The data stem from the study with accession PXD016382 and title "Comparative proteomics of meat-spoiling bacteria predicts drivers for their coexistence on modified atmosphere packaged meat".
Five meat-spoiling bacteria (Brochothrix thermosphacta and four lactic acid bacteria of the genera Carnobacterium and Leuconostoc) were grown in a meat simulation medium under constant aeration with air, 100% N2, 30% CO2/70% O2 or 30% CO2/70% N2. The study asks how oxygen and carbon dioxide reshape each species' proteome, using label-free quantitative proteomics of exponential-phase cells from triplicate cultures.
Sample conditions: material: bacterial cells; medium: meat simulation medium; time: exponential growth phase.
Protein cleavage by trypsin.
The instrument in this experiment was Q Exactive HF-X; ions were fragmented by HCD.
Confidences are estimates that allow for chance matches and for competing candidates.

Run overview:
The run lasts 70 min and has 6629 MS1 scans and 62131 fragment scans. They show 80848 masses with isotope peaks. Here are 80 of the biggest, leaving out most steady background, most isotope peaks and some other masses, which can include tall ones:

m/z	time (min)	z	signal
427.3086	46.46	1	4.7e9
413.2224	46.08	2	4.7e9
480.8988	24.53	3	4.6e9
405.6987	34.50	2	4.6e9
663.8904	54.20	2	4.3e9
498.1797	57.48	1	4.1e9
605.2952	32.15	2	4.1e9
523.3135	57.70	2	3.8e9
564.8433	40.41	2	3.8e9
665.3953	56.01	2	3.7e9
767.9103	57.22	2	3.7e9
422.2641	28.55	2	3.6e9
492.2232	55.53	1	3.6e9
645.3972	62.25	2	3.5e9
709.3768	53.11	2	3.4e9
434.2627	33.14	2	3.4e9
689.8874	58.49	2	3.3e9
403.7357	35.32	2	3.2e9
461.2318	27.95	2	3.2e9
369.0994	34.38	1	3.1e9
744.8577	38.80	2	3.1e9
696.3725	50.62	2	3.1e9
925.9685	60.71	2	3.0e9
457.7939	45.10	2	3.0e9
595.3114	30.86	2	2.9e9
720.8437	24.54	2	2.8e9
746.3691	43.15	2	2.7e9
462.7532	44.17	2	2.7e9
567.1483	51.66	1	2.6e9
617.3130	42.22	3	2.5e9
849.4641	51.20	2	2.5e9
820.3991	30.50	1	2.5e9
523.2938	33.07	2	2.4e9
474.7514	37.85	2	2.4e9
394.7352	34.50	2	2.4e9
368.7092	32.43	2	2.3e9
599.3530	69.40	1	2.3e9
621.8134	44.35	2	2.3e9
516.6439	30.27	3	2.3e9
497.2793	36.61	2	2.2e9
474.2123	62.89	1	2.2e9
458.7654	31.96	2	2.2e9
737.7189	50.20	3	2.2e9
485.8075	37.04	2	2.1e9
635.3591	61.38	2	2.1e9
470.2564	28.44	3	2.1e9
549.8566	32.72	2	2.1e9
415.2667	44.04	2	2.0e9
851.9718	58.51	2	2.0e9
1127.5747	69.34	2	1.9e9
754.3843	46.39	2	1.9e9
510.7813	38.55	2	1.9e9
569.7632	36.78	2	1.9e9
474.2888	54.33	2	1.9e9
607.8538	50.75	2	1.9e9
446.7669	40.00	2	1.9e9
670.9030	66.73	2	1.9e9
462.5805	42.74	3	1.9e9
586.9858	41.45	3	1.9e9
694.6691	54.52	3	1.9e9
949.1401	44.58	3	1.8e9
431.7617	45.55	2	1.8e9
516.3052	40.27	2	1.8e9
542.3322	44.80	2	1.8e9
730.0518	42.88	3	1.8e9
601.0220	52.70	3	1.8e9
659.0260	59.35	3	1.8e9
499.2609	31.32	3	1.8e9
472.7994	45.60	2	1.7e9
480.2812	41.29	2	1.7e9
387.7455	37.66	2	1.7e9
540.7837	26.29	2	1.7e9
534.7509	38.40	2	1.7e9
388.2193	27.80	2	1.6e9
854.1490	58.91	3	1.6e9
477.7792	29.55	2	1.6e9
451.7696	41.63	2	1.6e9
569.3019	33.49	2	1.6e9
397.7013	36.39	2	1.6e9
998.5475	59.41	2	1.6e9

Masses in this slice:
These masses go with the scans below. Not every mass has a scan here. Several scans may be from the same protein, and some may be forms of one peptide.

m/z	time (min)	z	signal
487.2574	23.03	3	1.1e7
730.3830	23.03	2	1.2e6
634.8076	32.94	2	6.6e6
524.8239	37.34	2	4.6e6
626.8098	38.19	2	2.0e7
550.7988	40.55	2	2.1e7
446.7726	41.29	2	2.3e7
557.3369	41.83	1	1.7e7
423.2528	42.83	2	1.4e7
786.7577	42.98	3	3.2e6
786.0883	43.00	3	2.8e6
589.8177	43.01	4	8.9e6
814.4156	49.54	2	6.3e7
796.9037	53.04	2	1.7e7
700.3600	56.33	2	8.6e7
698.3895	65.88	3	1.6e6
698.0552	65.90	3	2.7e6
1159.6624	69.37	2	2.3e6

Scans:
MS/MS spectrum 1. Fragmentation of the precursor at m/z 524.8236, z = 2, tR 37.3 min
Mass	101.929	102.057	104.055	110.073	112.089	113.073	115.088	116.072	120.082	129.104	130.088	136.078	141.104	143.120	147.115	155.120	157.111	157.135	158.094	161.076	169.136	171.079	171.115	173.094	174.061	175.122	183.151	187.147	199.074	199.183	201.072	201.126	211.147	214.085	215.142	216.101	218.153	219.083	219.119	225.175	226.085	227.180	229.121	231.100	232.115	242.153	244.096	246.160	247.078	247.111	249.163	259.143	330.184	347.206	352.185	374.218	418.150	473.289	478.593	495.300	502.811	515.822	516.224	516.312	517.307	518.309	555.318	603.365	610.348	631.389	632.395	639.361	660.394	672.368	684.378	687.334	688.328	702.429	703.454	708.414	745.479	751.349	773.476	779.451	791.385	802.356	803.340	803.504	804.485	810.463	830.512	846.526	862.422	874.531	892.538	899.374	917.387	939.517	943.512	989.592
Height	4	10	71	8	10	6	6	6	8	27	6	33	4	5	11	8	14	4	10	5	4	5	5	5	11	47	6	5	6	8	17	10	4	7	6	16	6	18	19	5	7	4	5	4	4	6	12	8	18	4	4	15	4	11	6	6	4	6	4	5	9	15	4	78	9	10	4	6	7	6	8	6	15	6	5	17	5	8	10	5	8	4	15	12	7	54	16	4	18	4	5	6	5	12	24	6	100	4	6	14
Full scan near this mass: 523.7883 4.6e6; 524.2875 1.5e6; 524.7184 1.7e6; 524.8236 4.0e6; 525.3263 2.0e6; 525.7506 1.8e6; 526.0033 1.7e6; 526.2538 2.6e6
Ions assigned: y1 +R at 175.12; y6 at 708.41; y7 +A at 779.45; y8 +L at 892.54; b5 at 603.37; b6 +G at 660.39; b7 +I at 773.48; b8 +T at 874.53; y1-H2O at 157.11; y1-NH3 at 158.09; y2-NH3 at 259.14; a6 at 632.40; a7 at 745.48; a8 at 846.53; parent-H2O^2 at 515.82; parent-NH3^2 at 516.31; imm. R-NH3 at 112.09; imm. Y at 136.08
Leading candidate: RLAYVGITR (0.95)

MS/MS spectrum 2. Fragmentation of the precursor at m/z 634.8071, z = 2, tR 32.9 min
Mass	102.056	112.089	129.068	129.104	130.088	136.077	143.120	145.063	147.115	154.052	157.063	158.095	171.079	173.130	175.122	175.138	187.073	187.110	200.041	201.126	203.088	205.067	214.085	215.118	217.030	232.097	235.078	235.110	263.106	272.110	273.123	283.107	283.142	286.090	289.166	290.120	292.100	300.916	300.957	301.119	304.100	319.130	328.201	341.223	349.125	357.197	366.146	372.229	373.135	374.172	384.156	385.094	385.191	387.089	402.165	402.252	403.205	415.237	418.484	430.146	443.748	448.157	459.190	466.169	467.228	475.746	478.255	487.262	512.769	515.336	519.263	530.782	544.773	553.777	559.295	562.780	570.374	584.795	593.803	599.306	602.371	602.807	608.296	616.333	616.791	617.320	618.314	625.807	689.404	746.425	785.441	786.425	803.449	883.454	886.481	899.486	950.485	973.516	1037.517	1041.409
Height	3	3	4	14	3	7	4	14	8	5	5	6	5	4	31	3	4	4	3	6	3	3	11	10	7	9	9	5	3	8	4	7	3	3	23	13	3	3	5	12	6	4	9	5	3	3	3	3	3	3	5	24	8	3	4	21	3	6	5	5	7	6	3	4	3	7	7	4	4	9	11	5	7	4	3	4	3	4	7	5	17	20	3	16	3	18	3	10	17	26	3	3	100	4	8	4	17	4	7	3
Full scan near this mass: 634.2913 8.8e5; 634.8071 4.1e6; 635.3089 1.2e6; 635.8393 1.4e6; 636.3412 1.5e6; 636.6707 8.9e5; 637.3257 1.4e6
Ions assigned: y1 +R at 175.12; y2 +N at 289.17; y3 +L at 402.25; y4 +L at 515.34; y5 +S at 602.37; y6 +S at 689.40; y7 +G at 746.43; y8 +G at 803.45; y9 +M[Oxidation] at 950.49; y9^2 at 475.75; y10 +S at 1037.52; y10^2 at 519.26; y11^2 +S at 562.78; b2 +SG at 145.06; b3 +S at 232.10; b4 +S at 319.13; b5 +M[Oxidation] at 466.17; y1-NH3 at 158.10; y8-H2O at 785.44; y8-NH3 at 786.43; y9-CH4SO at 886.48; y9-CH4SO^2 at 443.75; y10-CH4SO at 973.52; y10-CH4SO^2 at 487.26; y11-CH4SO^2 at 530.78; y11-H2O^2 at 553.78; b3-H2O at 214.09; b4-H2O at 301.12; b5-CH4SO at 402.17; b5-H2O at 448.16; b6-CH4SO at 459.19; parent-CH4SO^2 at 602.81; parent-H2O^2 at 625.81; int. SL-CO at 173.13; int. SL at 201.13; int. M[Oxidation]G at 205.07; int. SM[Oxidation] at 235.08; int. SM[Oxidation]G at 292.10; int. LLN at 341.22; int. SM[Oxidation]GG at 349.13; imm. R-NH3 at 112.09
Leading candidate: SGSSM[Oxidation]GGSSLLNR (0.99)

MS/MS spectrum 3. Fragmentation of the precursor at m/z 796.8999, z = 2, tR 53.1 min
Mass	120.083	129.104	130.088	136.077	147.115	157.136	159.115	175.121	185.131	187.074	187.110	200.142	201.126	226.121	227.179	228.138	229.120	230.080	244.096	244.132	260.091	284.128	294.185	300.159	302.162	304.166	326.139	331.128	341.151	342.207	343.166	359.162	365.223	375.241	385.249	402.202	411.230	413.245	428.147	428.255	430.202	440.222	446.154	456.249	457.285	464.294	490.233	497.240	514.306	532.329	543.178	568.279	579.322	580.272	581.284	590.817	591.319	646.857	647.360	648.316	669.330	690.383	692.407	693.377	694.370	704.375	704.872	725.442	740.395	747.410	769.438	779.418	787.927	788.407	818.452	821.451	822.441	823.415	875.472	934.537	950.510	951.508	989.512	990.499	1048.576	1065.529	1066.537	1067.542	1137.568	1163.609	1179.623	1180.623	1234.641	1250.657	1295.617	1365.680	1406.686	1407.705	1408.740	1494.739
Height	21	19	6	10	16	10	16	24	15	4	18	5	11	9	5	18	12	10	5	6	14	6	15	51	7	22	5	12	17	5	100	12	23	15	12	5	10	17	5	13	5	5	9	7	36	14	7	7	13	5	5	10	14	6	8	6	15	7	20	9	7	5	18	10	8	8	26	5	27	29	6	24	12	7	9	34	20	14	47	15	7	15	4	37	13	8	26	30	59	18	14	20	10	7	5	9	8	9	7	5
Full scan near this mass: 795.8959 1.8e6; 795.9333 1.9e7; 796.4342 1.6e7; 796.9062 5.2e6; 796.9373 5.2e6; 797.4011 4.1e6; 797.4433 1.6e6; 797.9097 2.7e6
Ions assigned: y1 +K at 147.12; y2 +F at 294.19; y3 +A at 365.22; y4 +V at 464.29; y5 +D at 579.32; y6 +L at 692.41; y7 +E at 821.45; y7^2 at 411.23; y8 +L at 934.54; y9 +N at 1048.58; y10 +D at 1163.61; y11 +A at 1234.64; y13 +GD at 1406.69; b2 +VS at 187.11; b3 +G at 244.13; b4 +D at 359.16; b5 +A at 430.20; y1-H2O at 129.10; y1-NH3 at 130.09; b3-H2O at 226.12; b4-H2O at 341.15; a2 at 159.12; a5 at 402.20; int. GDA at 244.10; int. SGD at 260.09; int. SGDA at 331.13; int. DNL at 343.17; imm. F at 120.08
Leading candidate: VSGDADNLELDVAFK (0.90)

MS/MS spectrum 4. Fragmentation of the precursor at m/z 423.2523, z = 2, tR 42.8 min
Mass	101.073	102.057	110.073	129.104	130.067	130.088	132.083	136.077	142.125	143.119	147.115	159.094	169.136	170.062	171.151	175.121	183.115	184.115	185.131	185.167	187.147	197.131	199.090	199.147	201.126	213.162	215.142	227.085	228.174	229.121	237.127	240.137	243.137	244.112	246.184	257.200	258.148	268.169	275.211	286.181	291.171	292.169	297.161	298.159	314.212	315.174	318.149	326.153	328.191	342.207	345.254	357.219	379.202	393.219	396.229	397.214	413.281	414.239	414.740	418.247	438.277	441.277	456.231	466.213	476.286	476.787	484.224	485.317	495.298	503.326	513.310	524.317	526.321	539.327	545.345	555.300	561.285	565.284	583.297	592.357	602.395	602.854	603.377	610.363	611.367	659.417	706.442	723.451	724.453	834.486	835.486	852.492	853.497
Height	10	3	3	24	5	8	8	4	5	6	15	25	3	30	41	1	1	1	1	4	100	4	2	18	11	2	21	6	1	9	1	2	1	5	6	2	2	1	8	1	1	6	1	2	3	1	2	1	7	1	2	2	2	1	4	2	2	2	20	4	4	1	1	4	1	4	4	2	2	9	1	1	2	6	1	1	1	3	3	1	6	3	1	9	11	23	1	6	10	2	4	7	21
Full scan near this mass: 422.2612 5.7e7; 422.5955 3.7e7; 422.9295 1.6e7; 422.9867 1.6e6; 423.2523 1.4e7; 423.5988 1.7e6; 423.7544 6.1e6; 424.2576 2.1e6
Ions assigned: y1 +K at 147.12; y2 +V at 246.18; y3 +V at 345.25; y5 +GT at 503.33; y6 +V at 602.40; y7 +G at 659.42; b2 +WG at 244.11; y1-H2O at 129.10; y1-NH3 at 130.09; y2-H2O at 228.17; y4-NH3^2 at 215.14; y5-H2O at 485.32; parent-NH3^2 at 414.74; int. VGT-H2O at 240.14; int. VGT at 258.15; int. VGTV at 357.22; imm. W at 159.09
Leading candidate: WGVGTVVK (0.99)
Probably mixed in: TIVVEIATYKK, 3+, precursor 422.26. Ions: y2 at 275.21; b3 at 314.21; b4 at 413.28; y3 at 438.28; y4 at 539.33; y5 at 610.36; y6 at 723.45; y7 at 852.49

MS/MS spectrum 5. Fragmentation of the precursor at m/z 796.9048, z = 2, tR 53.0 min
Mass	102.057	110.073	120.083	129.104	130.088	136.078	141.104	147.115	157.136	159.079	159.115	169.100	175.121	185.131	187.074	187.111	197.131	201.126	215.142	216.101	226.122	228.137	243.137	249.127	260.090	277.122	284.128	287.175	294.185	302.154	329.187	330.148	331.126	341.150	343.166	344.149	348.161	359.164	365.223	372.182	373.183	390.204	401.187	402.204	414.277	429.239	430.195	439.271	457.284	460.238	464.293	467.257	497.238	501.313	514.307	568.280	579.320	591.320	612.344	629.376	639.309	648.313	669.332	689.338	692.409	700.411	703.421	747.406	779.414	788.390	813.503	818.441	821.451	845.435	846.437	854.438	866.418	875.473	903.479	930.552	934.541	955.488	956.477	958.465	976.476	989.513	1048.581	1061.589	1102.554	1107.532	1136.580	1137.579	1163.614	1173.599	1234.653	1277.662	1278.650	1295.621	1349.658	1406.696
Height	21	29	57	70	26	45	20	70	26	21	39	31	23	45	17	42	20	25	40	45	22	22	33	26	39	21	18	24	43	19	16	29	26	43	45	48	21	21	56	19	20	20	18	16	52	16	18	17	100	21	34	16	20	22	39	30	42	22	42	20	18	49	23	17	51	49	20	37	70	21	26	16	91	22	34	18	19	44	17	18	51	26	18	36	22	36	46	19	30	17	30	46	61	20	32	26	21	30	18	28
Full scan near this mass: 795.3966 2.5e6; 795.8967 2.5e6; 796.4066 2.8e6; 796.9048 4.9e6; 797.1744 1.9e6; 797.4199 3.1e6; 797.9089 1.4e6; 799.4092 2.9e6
The same precursor as scan 3 and at about the same time. Recurring here: that scan's y5, y6, y7, y8, y9, y10, y11 and y13.
Ions assigned: y1 +K at 147.12; y2 +F at 294.19; y3 +A at 365.22; y4 +V at 464.29; y5 +D at 579.32; y6 +L at 692.41; y7 +E at 821.45; y8 +L at 934.54; y9 +N at 1048.58; y10 +D at 1163.61; y11 +A at 1234.65; y13 +GD at 1406.70; b2 +VS at 187.11; b4 +GD at 359.16; b5 +A at 430.20; y1-H2O at 129.10; y1-NH3 at 130.09; b2-H2O at 169.10; b3-H2O at 226.12; b4-H2O at 341.15; a2 at 159.12; a5 at 402.20; parent-NH3^2 at 788.39; int. SGD at 260.09; int. DNL at 343.17; imm. E at 102.06; imm. F at 120.08
Leading candidate: VSGDADNLELDVAFK (0.99)

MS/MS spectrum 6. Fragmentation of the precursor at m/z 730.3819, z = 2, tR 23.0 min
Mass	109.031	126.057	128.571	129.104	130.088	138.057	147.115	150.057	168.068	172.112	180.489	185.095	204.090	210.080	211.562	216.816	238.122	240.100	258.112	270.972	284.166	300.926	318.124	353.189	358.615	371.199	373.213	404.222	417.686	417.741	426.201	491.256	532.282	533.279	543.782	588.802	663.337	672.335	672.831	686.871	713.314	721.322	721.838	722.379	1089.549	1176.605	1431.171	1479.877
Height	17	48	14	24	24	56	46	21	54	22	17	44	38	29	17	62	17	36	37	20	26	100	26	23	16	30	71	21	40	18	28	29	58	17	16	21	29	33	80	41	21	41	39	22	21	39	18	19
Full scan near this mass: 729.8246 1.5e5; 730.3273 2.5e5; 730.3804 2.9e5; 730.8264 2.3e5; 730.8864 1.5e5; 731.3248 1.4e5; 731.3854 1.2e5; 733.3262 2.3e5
Ions assigned: y1 +K at 147.12; y4 +GAE at 404.22; y5 +S at 491.26; y11 at 1176.61; y11^2 at 588.80; y13^2 +PV at 686.87; b2 +SP at 185.10; b3 +V at 284.17; b4 +S at 371.20; y1-H2O at 129.10; y1-NH3 at 130.09; b4-H2O at 353.19; int. GAE-H2O at 240.10; int. GAE at 258.11
Leading candidate: SPVSQNKVESGAEK (0.90)

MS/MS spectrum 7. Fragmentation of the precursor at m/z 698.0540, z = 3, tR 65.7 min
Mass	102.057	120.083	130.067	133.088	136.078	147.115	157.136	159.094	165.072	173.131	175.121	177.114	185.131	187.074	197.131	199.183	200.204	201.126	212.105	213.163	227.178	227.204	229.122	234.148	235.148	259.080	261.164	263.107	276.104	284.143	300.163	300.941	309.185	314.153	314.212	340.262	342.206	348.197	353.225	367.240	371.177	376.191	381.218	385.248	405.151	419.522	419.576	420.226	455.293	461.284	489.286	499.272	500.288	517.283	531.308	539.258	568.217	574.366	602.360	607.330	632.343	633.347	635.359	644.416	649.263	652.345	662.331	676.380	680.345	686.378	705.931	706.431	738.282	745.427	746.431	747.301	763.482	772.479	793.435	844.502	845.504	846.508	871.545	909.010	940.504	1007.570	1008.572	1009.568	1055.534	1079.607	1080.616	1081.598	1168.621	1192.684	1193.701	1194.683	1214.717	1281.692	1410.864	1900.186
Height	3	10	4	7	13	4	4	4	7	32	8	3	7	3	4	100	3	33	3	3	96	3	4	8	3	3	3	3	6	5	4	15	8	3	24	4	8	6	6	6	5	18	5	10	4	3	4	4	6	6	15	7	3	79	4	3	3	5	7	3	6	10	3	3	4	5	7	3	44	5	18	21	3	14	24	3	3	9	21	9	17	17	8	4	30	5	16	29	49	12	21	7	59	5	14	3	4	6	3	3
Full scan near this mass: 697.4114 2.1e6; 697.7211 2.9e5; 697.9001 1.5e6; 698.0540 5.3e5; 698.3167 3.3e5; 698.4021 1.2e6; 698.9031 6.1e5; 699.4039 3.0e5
Ions assigned: y1 +R at 175.12; y5 at 644.42; y6 +Q at 772.48; y7 +V at 871.55; y10 +TEL at 1214.72; y12 +PV at 1410.86; y12^2 at 705.93; b2 +M[Oxidation]Q at 276.10; b3 +E at 405.15; b4 +Y at 568.22; b2-CH4SO at 212.11; b2-NH3 at 259.08; imm. E at 102.06; imm. Y at 136.08; y12^2 iso1 at 706.43
Leading candidate: M[Oxidation]QEYLPVTELVQEVLKR picked at isotope +1 (0.75)

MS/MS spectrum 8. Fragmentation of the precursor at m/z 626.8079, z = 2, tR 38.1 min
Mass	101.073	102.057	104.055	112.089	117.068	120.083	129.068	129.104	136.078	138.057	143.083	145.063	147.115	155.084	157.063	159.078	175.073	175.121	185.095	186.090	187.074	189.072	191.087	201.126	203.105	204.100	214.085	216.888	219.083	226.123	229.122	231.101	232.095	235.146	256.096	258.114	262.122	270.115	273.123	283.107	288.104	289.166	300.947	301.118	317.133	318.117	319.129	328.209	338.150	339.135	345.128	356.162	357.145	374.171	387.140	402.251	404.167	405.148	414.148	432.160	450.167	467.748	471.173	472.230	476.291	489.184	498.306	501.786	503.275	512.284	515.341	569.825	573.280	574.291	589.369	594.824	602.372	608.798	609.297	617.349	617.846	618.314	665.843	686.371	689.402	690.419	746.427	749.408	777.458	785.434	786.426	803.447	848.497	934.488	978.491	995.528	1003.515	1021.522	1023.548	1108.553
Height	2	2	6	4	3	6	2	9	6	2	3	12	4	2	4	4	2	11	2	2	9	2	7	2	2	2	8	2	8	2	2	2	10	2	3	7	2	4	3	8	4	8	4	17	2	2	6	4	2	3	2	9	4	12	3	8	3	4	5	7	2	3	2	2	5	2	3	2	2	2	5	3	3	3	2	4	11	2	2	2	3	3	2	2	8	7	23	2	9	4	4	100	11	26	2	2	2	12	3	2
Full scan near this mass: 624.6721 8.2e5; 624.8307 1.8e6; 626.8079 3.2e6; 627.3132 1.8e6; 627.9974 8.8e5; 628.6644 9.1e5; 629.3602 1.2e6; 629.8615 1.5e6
Relative to scan 2, the neutral mass is about 16.00 Da lighter. Recurring here: that scan's y1, y2, y3, y4, y5, y6, y7 and y8. Shifted by that mass, divided by the ion's charge: scan 2's b5 to 450.17, y9 to 934.49, y9^2 to 467.75, y10 to 1021.52.
Ions assigned: y1 +R at 175.12; y2 +N at 289.17; y3 +L at 402.25; y4 +L at 515.34; y5 +S at 602.37; y6 +S at 689.40; y7 +G at 746.43; y8 +G at 803.45; y9 +M at 934.49; y9^2 at 467.75; y10 +S at 1021.52; y11 +S at 1108.55; b2 +SG at 145.06; b3 +S at 232.10; b4 +S at 319.13; b5 +M at 450.17; y4-NH3 at 498.31; y8-H2O at 785.43; y8-NH3 at 786.43; y10-H2O at 1003.52; y12-H2O^2 at 574.29; b3-H2O at 214.09; b4-H2O at 301.12; b5-H2O at 432.16; b6-H2O at 489.18; a2 at 117.07; a3 at 204.10; int. SS-H2O at 157.06; int. SS at 175.07; int. MG at 189.07; int. SM-CO at 191.09; int. SL at 201.13; int. SM at 219.08; imm. M at 104.06; imm. R-NH3 at 112.09
Leading candidate: SGSSMGGSSLLNR (0.99)

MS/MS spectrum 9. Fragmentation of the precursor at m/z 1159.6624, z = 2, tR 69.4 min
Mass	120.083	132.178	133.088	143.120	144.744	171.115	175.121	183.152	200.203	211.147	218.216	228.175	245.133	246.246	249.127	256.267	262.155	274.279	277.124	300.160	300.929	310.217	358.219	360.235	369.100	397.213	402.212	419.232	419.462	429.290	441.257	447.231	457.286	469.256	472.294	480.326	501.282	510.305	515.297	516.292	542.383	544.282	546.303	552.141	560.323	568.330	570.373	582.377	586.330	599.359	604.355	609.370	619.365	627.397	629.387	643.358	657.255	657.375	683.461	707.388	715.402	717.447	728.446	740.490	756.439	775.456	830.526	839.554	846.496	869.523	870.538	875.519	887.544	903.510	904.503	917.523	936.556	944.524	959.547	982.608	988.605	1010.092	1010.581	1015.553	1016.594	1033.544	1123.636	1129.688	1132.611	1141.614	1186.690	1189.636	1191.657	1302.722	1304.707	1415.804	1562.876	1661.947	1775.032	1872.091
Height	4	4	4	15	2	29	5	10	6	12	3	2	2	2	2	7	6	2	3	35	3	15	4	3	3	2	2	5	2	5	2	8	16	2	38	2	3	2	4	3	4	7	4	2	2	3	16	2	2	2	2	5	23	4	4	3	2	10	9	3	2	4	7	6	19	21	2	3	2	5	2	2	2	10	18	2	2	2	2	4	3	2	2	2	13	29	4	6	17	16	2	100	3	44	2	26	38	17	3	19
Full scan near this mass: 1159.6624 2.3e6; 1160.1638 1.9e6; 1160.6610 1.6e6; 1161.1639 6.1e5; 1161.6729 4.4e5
Ions assigned: y1 +R at 175.12; y2 +S at 262.16; y4 +PL at 472.29; y5 +F at 619.37; y7 +GV at 775.46; y8 +E at 904.50; y9 +E at 1033.54; y10 +V at 1132.61; y11 +G at 1189.64; y12 +I at 1302.72; y13 +L at 1415.80; y14 +F at 1562.88; y15 +V at 1661.95; y16 +I at 1775.03; y17 +P at 1872.09; y17^2 at 936.56; b2 +GL at 171.12; b3 +E at 300.16; b4 +F at 447.23; b5 +P at 544.28; b6 +I at 657.38; b7 +V at 756.44; b8 +F at 903.51; b9 +L at 1016.59; b10 +I at 1129.69; y12-NH3^2 at 643.36; a2 at 143.12; a4 at 419.23; a5 at 516.29; a7 at 728.45; a8 at 875.52; a9 at 988.61; int. PI-CO at 183.15; int. PI at 211.15; int. FP at 245.13; int. EF-CO at 249.13; int. EF at 277.12; int. PIV at 310.22; int. FPI at 358.22; int. IVF at 360.24; int. FPIV at 457.29; int. PIVFL at 570.37; int. PIVFLI at 683.46; imm. F at 120.08
Leading candidate: GLEFPIVFLIGVEEGVFPLSR (0.99)

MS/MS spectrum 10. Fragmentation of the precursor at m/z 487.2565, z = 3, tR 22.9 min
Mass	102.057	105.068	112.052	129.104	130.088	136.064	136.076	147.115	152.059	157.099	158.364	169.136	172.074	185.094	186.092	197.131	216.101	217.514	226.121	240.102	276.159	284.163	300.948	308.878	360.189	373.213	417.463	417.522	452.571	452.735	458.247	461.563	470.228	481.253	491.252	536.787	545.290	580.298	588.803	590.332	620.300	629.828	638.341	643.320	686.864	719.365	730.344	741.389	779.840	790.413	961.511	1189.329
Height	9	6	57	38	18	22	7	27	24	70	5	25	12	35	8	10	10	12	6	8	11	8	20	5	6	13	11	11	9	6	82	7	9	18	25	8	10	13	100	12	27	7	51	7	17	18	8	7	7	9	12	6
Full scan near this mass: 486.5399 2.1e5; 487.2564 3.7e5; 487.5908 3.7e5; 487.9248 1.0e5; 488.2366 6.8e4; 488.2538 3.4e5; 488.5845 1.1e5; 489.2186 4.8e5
The same neutral mass as scan 6, in a different charge state and at about the same time. Recurring here: that scan's b2, b3, y1, y5, y11^2 and y13^2.
Ions assigned: y1 +K at 147.12; y2 +E at 276.16; y5 +SGA at 491.25; y6 +E at 620.30; y7 +V at 719.37; y7^2 at 360.19; y9 +NK at 961.51; y9^2 at 481.25; y10^2 +Q at 545.29; y11^2 +S at 588.80; y12^2 +V at 638.34; y13^2 +P at 686.86; y13^3 at 458.25; b2 +SP at 185.09; b3 +V at 284.16; b7 at 741.39; y1-H2O at 129.10; y1-NH3 at 130.09; y11-NH3^2 at 580.30; y12-NH3^2 at 629.83; a2 at 157.10; int. PV-CO at 169.14; int. PV at 197.13; int. SQ at 216.10; imm. E at 102.06
Leading candidate: SPVSQNKVESGAEK (0.99)

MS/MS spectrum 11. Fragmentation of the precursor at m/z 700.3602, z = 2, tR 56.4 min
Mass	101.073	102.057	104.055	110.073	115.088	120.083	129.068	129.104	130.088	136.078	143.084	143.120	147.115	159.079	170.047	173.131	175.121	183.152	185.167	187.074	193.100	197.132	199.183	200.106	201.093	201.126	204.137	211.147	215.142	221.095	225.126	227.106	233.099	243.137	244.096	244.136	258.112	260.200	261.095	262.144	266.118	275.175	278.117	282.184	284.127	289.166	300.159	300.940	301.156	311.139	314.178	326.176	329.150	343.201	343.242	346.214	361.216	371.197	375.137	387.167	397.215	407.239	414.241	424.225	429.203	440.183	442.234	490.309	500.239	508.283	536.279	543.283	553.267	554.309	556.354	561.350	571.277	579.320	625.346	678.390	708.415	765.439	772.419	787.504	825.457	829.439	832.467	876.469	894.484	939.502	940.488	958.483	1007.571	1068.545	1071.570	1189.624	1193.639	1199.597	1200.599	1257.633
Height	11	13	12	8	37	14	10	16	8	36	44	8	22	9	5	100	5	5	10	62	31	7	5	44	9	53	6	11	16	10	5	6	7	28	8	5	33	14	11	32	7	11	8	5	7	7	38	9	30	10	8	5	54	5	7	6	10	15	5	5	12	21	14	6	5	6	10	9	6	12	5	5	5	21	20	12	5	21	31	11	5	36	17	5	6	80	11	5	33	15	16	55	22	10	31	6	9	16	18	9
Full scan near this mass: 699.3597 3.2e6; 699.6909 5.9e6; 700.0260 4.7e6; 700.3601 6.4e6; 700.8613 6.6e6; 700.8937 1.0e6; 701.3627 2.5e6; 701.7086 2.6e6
Ions assigned: y1 +K at 147.12; y2 +L at 260.20; y3 +M[Oxidation] at 407.24; y4 +F at 554.31; y5 +A at 625.35; y6 +F at 772.42; y7 +G at 829.44; y8 +E at 958.48; y9 +L at 1071.57; y10 +E at 1200.60; y11 +G at 1257.63; b2 +AA at 143.08; b3 +G at 200.11; b4 +E at 329.15; b5 +L at 442.23; b6 +E at 571.28; y1-H2O at 129.10; y1-NH3 at 130.09; y4-CH4SO at 490.31; y5-CH4SO at 561.35; y6-CH4SO at 708.42; y7-CH4SO at 765.44; y8-CH4SO at 894.48; y9-CH4SO at 1007.57; y11-CH4SO at 1193.64; b4-H2O at 311.14; b5-H2O at 424.23; b6-H2O at 553.27; a2 at 115.09; a4 at 301.16; a5 at 414.24; a6 at 543.28; int. AGE at 258.11; int. GEL at 300.16; int. AGEL at 371.20; int. GELE at 429.20; imm. E at 102.06; imm. M at 104.06; imm. F at 120.08
Leading candidate: AAGELEGFAFM[Oxidation]LK (0.99)

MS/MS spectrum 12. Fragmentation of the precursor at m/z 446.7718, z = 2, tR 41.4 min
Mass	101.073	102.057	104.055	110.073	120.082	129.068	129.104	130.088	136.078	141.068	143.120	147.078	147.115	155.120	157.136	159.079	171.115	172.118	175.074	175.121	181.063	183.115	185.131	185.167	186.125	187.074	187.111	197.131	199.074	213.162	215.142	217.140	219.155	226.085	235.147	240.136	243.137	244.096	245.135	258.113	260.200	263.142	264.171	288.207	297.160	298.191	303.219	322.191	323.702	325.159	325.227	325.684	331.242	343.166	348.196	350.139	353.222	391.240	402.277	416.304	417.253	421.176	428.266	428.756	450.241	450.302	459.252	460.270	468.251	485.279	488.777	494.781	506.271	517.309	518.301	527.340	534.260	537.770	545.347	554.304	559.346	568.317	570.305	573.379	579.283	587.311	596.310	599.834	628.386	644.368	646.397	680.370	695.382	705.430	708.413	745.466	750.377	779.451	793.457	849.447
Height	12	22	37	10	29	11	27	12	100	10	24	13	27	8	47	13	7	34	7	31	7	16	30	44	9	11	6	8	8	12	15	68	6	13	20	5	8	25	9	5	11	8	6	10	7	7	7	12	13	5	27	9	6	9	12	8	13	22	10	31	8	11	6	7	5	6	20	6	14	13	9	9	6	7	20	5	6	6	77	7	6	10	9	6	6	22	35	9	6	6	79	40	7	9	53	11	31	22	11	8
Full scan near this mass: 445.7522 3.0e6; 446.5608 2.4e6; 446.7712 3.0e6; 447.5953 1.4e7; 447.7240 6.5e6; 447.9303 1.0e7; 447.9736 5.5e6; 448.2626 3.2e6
Relative to scan 1, the neutral mass is about 156.10 Da lighter. Recurring here: scan 1's y1, y6 and y7.
Ions assigned: y1 +R at 175.12; y5 at 545.35; y6 +Y at 708.41; y7 +A at 779.45; b2 +LA at 185.13; b3 +Y at 348.20; y4-H2O at 428.27; y5-H2O at 527.34; y5-H2O^2 at 264.17; a2 at 157.14; imm. Y at 136.08
Leading candidate: LAYVGITR (0.60); else FVTERLK (0.10); else LAYIERK (0.05)
Probably mixed in: MIENVYQHFR, 3+, precursor 446.23. Ions: b2 at 245.14; y2 at 322.19; y3 at 459.25; y4 at 587.31; y5 at 750.38; y6 at 849.45

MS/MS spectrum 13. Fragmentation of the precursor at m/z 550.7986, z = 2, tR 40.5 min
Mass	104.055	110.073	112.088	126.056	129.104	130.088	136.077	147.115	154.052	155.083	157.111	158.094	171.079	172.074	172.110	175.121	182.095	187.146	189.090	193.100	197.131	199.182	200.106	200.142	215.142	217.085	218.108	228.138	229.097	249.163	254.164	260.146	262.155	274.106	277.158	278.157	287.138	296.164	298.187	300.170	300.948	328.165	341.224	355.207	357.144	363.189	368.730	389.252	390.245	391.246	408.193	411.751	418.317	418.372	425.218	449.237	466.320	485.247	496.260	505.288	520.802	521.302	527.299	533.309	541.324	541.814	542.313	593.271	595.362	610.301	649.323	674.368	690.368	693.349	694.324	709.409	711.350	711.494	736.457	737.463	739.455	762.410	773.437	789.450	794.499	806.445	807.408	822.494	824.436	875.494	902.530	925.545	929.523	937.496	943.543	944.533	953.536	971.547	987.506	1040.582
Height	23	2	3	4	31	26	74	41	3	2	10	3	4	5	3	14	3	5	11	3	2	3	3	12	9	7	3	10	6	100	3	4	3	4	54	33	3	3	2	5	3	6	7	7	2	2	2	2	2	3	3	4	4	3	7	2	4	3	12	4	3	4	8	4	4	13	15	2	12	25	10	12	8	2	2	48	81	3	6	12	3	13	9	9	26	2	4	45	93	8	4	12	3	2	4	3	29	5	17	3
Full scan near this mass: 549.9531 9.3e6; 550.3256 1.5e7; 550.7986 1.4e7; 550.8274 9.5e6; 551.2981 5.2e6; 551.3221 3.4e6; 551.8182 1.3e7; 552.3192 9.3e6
Ions assigned: y1 +R at 175.12; y2 +S at 262.16; y3 +Y at 425.22; y4 +A at 496.26; y5 +N at 610.30; y6 +T at 711.35; y7 +I at 824.44; y8 +Y at 987.51; b2 +LY at 277.16; b3 +I at 390.25; y1-H2O at 157.11; y1-NH3 at 158.09; y3-NH3 at 408.19; y5-NH3 at 593.27; y6-NH3 at 694.32; y7-NH3 at 807.41; y8-H2O^2 at 485.25; a2 at 249.16; int. IT-CO at 187.15; int. IT-H2O at 197.13; int. IT at 215.14; int. TNA at 287.14; imm. R-NH3 at 112.09; imm. Y at 136.08
Leading candidate: LYITNAYSR (0.99)

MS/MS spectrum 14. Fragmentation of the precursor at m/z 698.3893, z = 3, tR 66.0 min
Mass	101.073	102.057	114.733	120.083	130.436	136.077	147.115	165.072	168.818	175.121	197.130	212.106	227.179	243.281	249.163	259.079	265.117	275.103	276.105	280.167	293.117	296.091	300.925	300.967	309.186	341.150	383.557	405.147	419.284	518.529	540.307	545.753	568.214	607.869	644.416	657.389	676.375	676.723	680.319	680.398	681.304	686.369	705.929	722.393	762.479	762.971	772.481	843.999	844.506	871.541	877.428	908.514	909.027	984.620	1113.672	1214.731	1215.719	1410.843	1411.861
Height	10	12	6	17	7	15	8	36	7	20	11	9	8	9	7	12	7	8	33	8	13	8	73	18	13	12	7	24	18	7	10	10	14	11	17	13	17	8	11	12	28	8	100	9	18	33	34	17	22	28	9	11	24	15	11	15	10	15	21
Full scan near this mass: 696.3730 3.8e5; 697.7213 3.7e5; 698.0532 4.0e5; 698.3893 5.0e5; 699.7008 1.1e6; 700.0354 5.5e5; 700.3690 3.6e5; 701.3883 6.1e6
Ions assigned: y1 +R at 175.12; y5 at 644.42; y6 +Q at 772.48; y7 +V at 871.54; y8 +L at 984.62; y9 +E at 1113.67; y10 +T at 1214.73; y10^2 at 607.87; y11^2 +V at 657.39; y12 +P at 1410.84; y12^2 at 705.93; y13^2 +L at 762.48; y14^2 +Y at 844.00; y15^2 +E at 908.51; b2 +M[Oxidation]Q at 276.11; b3 +E at 405.15; b4 +Y at 568.21; b5 +L at 681.30; b7 +PV at 877.43; b2-CH4SO at 212.11; b2-NH3 at 259.08; b3-CH4SO at 341.15; int. PV at 197.13; int. EY at 293.12; int. PVTEL at 540.31; imm. Q at 101.07; imm. E at 102.06; imm. Y at 136.08; y14^2 iso1 at 844.51
Leading candidate: M[Oxidation]QEYLPVTELVQEVLKR picked at isotope +2 (0.99)

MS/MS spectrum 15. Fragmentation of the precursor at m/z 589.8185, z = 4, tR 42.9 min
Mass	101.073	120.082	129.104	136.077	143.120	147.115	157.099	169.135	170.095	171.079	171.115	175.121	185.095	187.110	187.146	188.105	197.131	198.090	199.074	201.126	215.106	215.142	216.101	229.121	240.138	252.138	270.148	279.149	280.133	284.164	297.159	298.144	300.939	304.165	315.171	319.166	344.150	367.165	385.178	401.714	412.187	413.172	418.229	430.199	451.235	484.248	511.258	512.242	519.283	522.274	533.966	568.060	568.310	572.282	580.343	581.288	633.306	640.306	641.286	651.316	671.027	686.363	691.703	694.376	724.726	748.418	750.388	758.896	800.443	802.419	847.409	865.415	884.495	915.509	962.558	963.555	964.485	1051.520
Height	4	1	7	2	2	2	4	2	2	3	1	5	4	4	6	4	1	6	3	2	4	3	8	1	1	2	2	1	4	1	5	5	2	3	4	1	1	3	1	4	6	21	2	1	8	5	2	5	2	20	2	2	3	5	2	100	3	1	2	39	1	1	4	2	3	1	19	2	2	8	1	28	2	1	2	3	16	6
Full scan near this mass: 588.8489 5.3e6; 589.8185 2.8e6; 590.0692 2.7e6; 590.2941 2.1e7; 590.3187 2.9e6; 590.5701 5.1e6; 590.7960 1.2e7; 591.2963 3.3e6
Against scan 6, this peptide measures about 896.50 Da heavier. Recurring here: that scan's b2, b3 and y1.
Ions assigned: y1 +K at 147.12; y3 +GD at 319.17; y5 +TV at 519.28; y7 +PW at 802.42; y7^2 at 401.71; y8 +L at 915.51; y13^2 at 694.38; y14^2 +E at 758.90; y19^3 at 691.70; y20^3 +V at 724.73; y21^4 +P at 568.06; b2 +SP at 185.10; b3 +V at 284.16; y1-H2O at 129.10; y14-NH3^2 at 750.39; a2 at 157.10; imm. Q at 101.07; y21^4 iso1 at 568.31
Leading candidate: SPVSQNKVESGAEKLPWTVGDK (0.90)
Probably mixed in: QSVDVEAFER, 2+, precursor 590.29. Ions: y1 at 175.12; b2 at 216.10; y2 at 304.17; b3 at 315.17; b4 at 430.20; y3 at 451.24; y4 at 522.27; y5 at 651.32; y7 at 865.42; y8 at 964.49; y9 at 1051.52

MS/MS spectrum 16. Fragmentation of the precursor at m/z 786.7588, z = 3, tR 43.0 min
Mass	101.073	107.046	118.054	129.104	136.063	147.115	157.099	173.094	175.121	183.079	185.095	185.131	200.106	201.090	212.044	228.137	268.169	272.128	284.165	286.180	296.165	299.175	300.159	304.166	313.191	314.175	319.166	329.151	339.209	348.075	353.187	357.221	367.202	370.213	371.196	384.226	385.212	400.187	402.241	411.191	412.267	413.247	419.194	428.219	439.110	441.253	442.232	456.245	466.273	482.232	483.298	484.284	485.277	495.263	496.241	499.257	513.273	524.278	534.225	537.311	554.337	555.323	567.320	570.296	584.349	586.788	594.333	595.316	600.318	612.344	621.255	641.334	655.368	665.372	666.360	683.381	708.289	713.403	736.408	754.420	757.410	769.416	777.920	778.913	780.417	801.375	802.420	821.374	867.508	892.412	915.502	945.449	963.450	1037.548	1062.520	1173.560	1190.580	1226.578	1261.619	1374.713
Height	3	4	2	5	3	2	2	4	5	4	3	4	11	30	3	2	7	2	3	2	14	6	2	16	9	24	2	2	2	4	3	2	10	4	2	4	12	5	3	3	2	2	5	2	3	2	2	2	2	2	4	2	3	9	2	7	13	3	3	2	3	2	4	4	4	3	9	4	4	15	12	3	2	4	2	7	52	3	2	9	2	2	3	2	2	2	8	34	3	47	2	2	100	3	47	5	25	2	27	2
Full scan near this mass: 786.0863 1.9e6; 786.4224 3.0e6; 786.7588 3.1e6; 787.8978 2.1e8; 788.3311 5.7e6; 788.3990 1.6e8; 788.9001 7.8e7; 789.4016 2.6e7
Ions assigned: y1 +K at 147.12; y3 +GD at 319.17; y6^2 +WTV at 353.19; y7 +P at 802.42; y8 +L at 915.50; b2 +SP at 185.10; b3 +V at 284.17; b4 +S at 371.20; b5 +Q at 499.26; b15^2 at 777.92; y1-H2O at 129.10; b5-NH3 at 482.23; a2 at 157.10; parent-NH3^3 at 780.42; imm. Q at 101.07
Leading candidate: SPVSQNKVESGAEKLPWTVGDK picked at isotope +2 (0.65)

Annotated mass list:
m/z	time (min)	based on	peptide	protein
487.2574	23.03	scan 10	SPVSQNKVESGAEK	pcrA
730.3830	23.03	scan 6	SPVSQNKVESGAEK	pcrA
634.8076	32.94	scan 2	SGSSM[Oxidation]GGSSLLNR	pcrA
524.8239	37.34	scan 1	RLAYVGITR	pcrA
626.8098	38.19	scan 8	SGSSMGGSSLLNR	pcrA
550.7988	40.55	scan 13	LYITNAYSR	pcrA
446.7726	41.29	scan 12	LAYVGITR (uncertain)	pcrA, if the peptide is right
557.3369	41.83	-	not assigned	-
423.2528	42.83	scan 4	WGVGTVVK	pcrA
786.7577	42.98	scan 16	SPVSQNKVESGAEKLPWTVGDK picked at isotope +2 (uncertain)	pcrA, if the peptide is right
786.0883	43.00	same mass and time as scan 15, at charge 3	SPVSQNKVESGAEKLPWTVGDK	pcrA
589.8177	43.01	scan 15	SPVSQNKVESGAEKLPWTVGDK	pcrA
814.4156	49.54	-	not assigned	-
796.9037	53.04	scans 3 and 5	VSGDADNLELDVAFK	pcrA
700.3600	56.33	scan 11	AAGELEGFAFM[Oxidation]LK	pcrA
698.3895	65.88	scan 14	M[Oxidation]QEYLPVTELVQEVLKR picked at isotope +2	pcrA
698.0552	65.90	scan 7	M[Oxidation]QEYLPVTELVQEVLKR picked at isotope +1 (uncertain)	pcrA, if the peptide is right
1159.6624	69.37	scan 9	GLEFPIVFLIGVEEGVFPLSR	pcrA

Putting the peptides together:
- Scans 1, 2, 3, 4, 5, 6, 8, 9, 10, 11, 13, 14 and 15: 10 peptides of ATP-dependent DNA helicase (pcrA, A0AAW9K382). These scans cover residues 456-468, 473-489, 565-585, 598-606, 611-619, 657-669, 682-703 and 709-731 of its 748 residues. Scans 7, 12 and 16 may belong here too.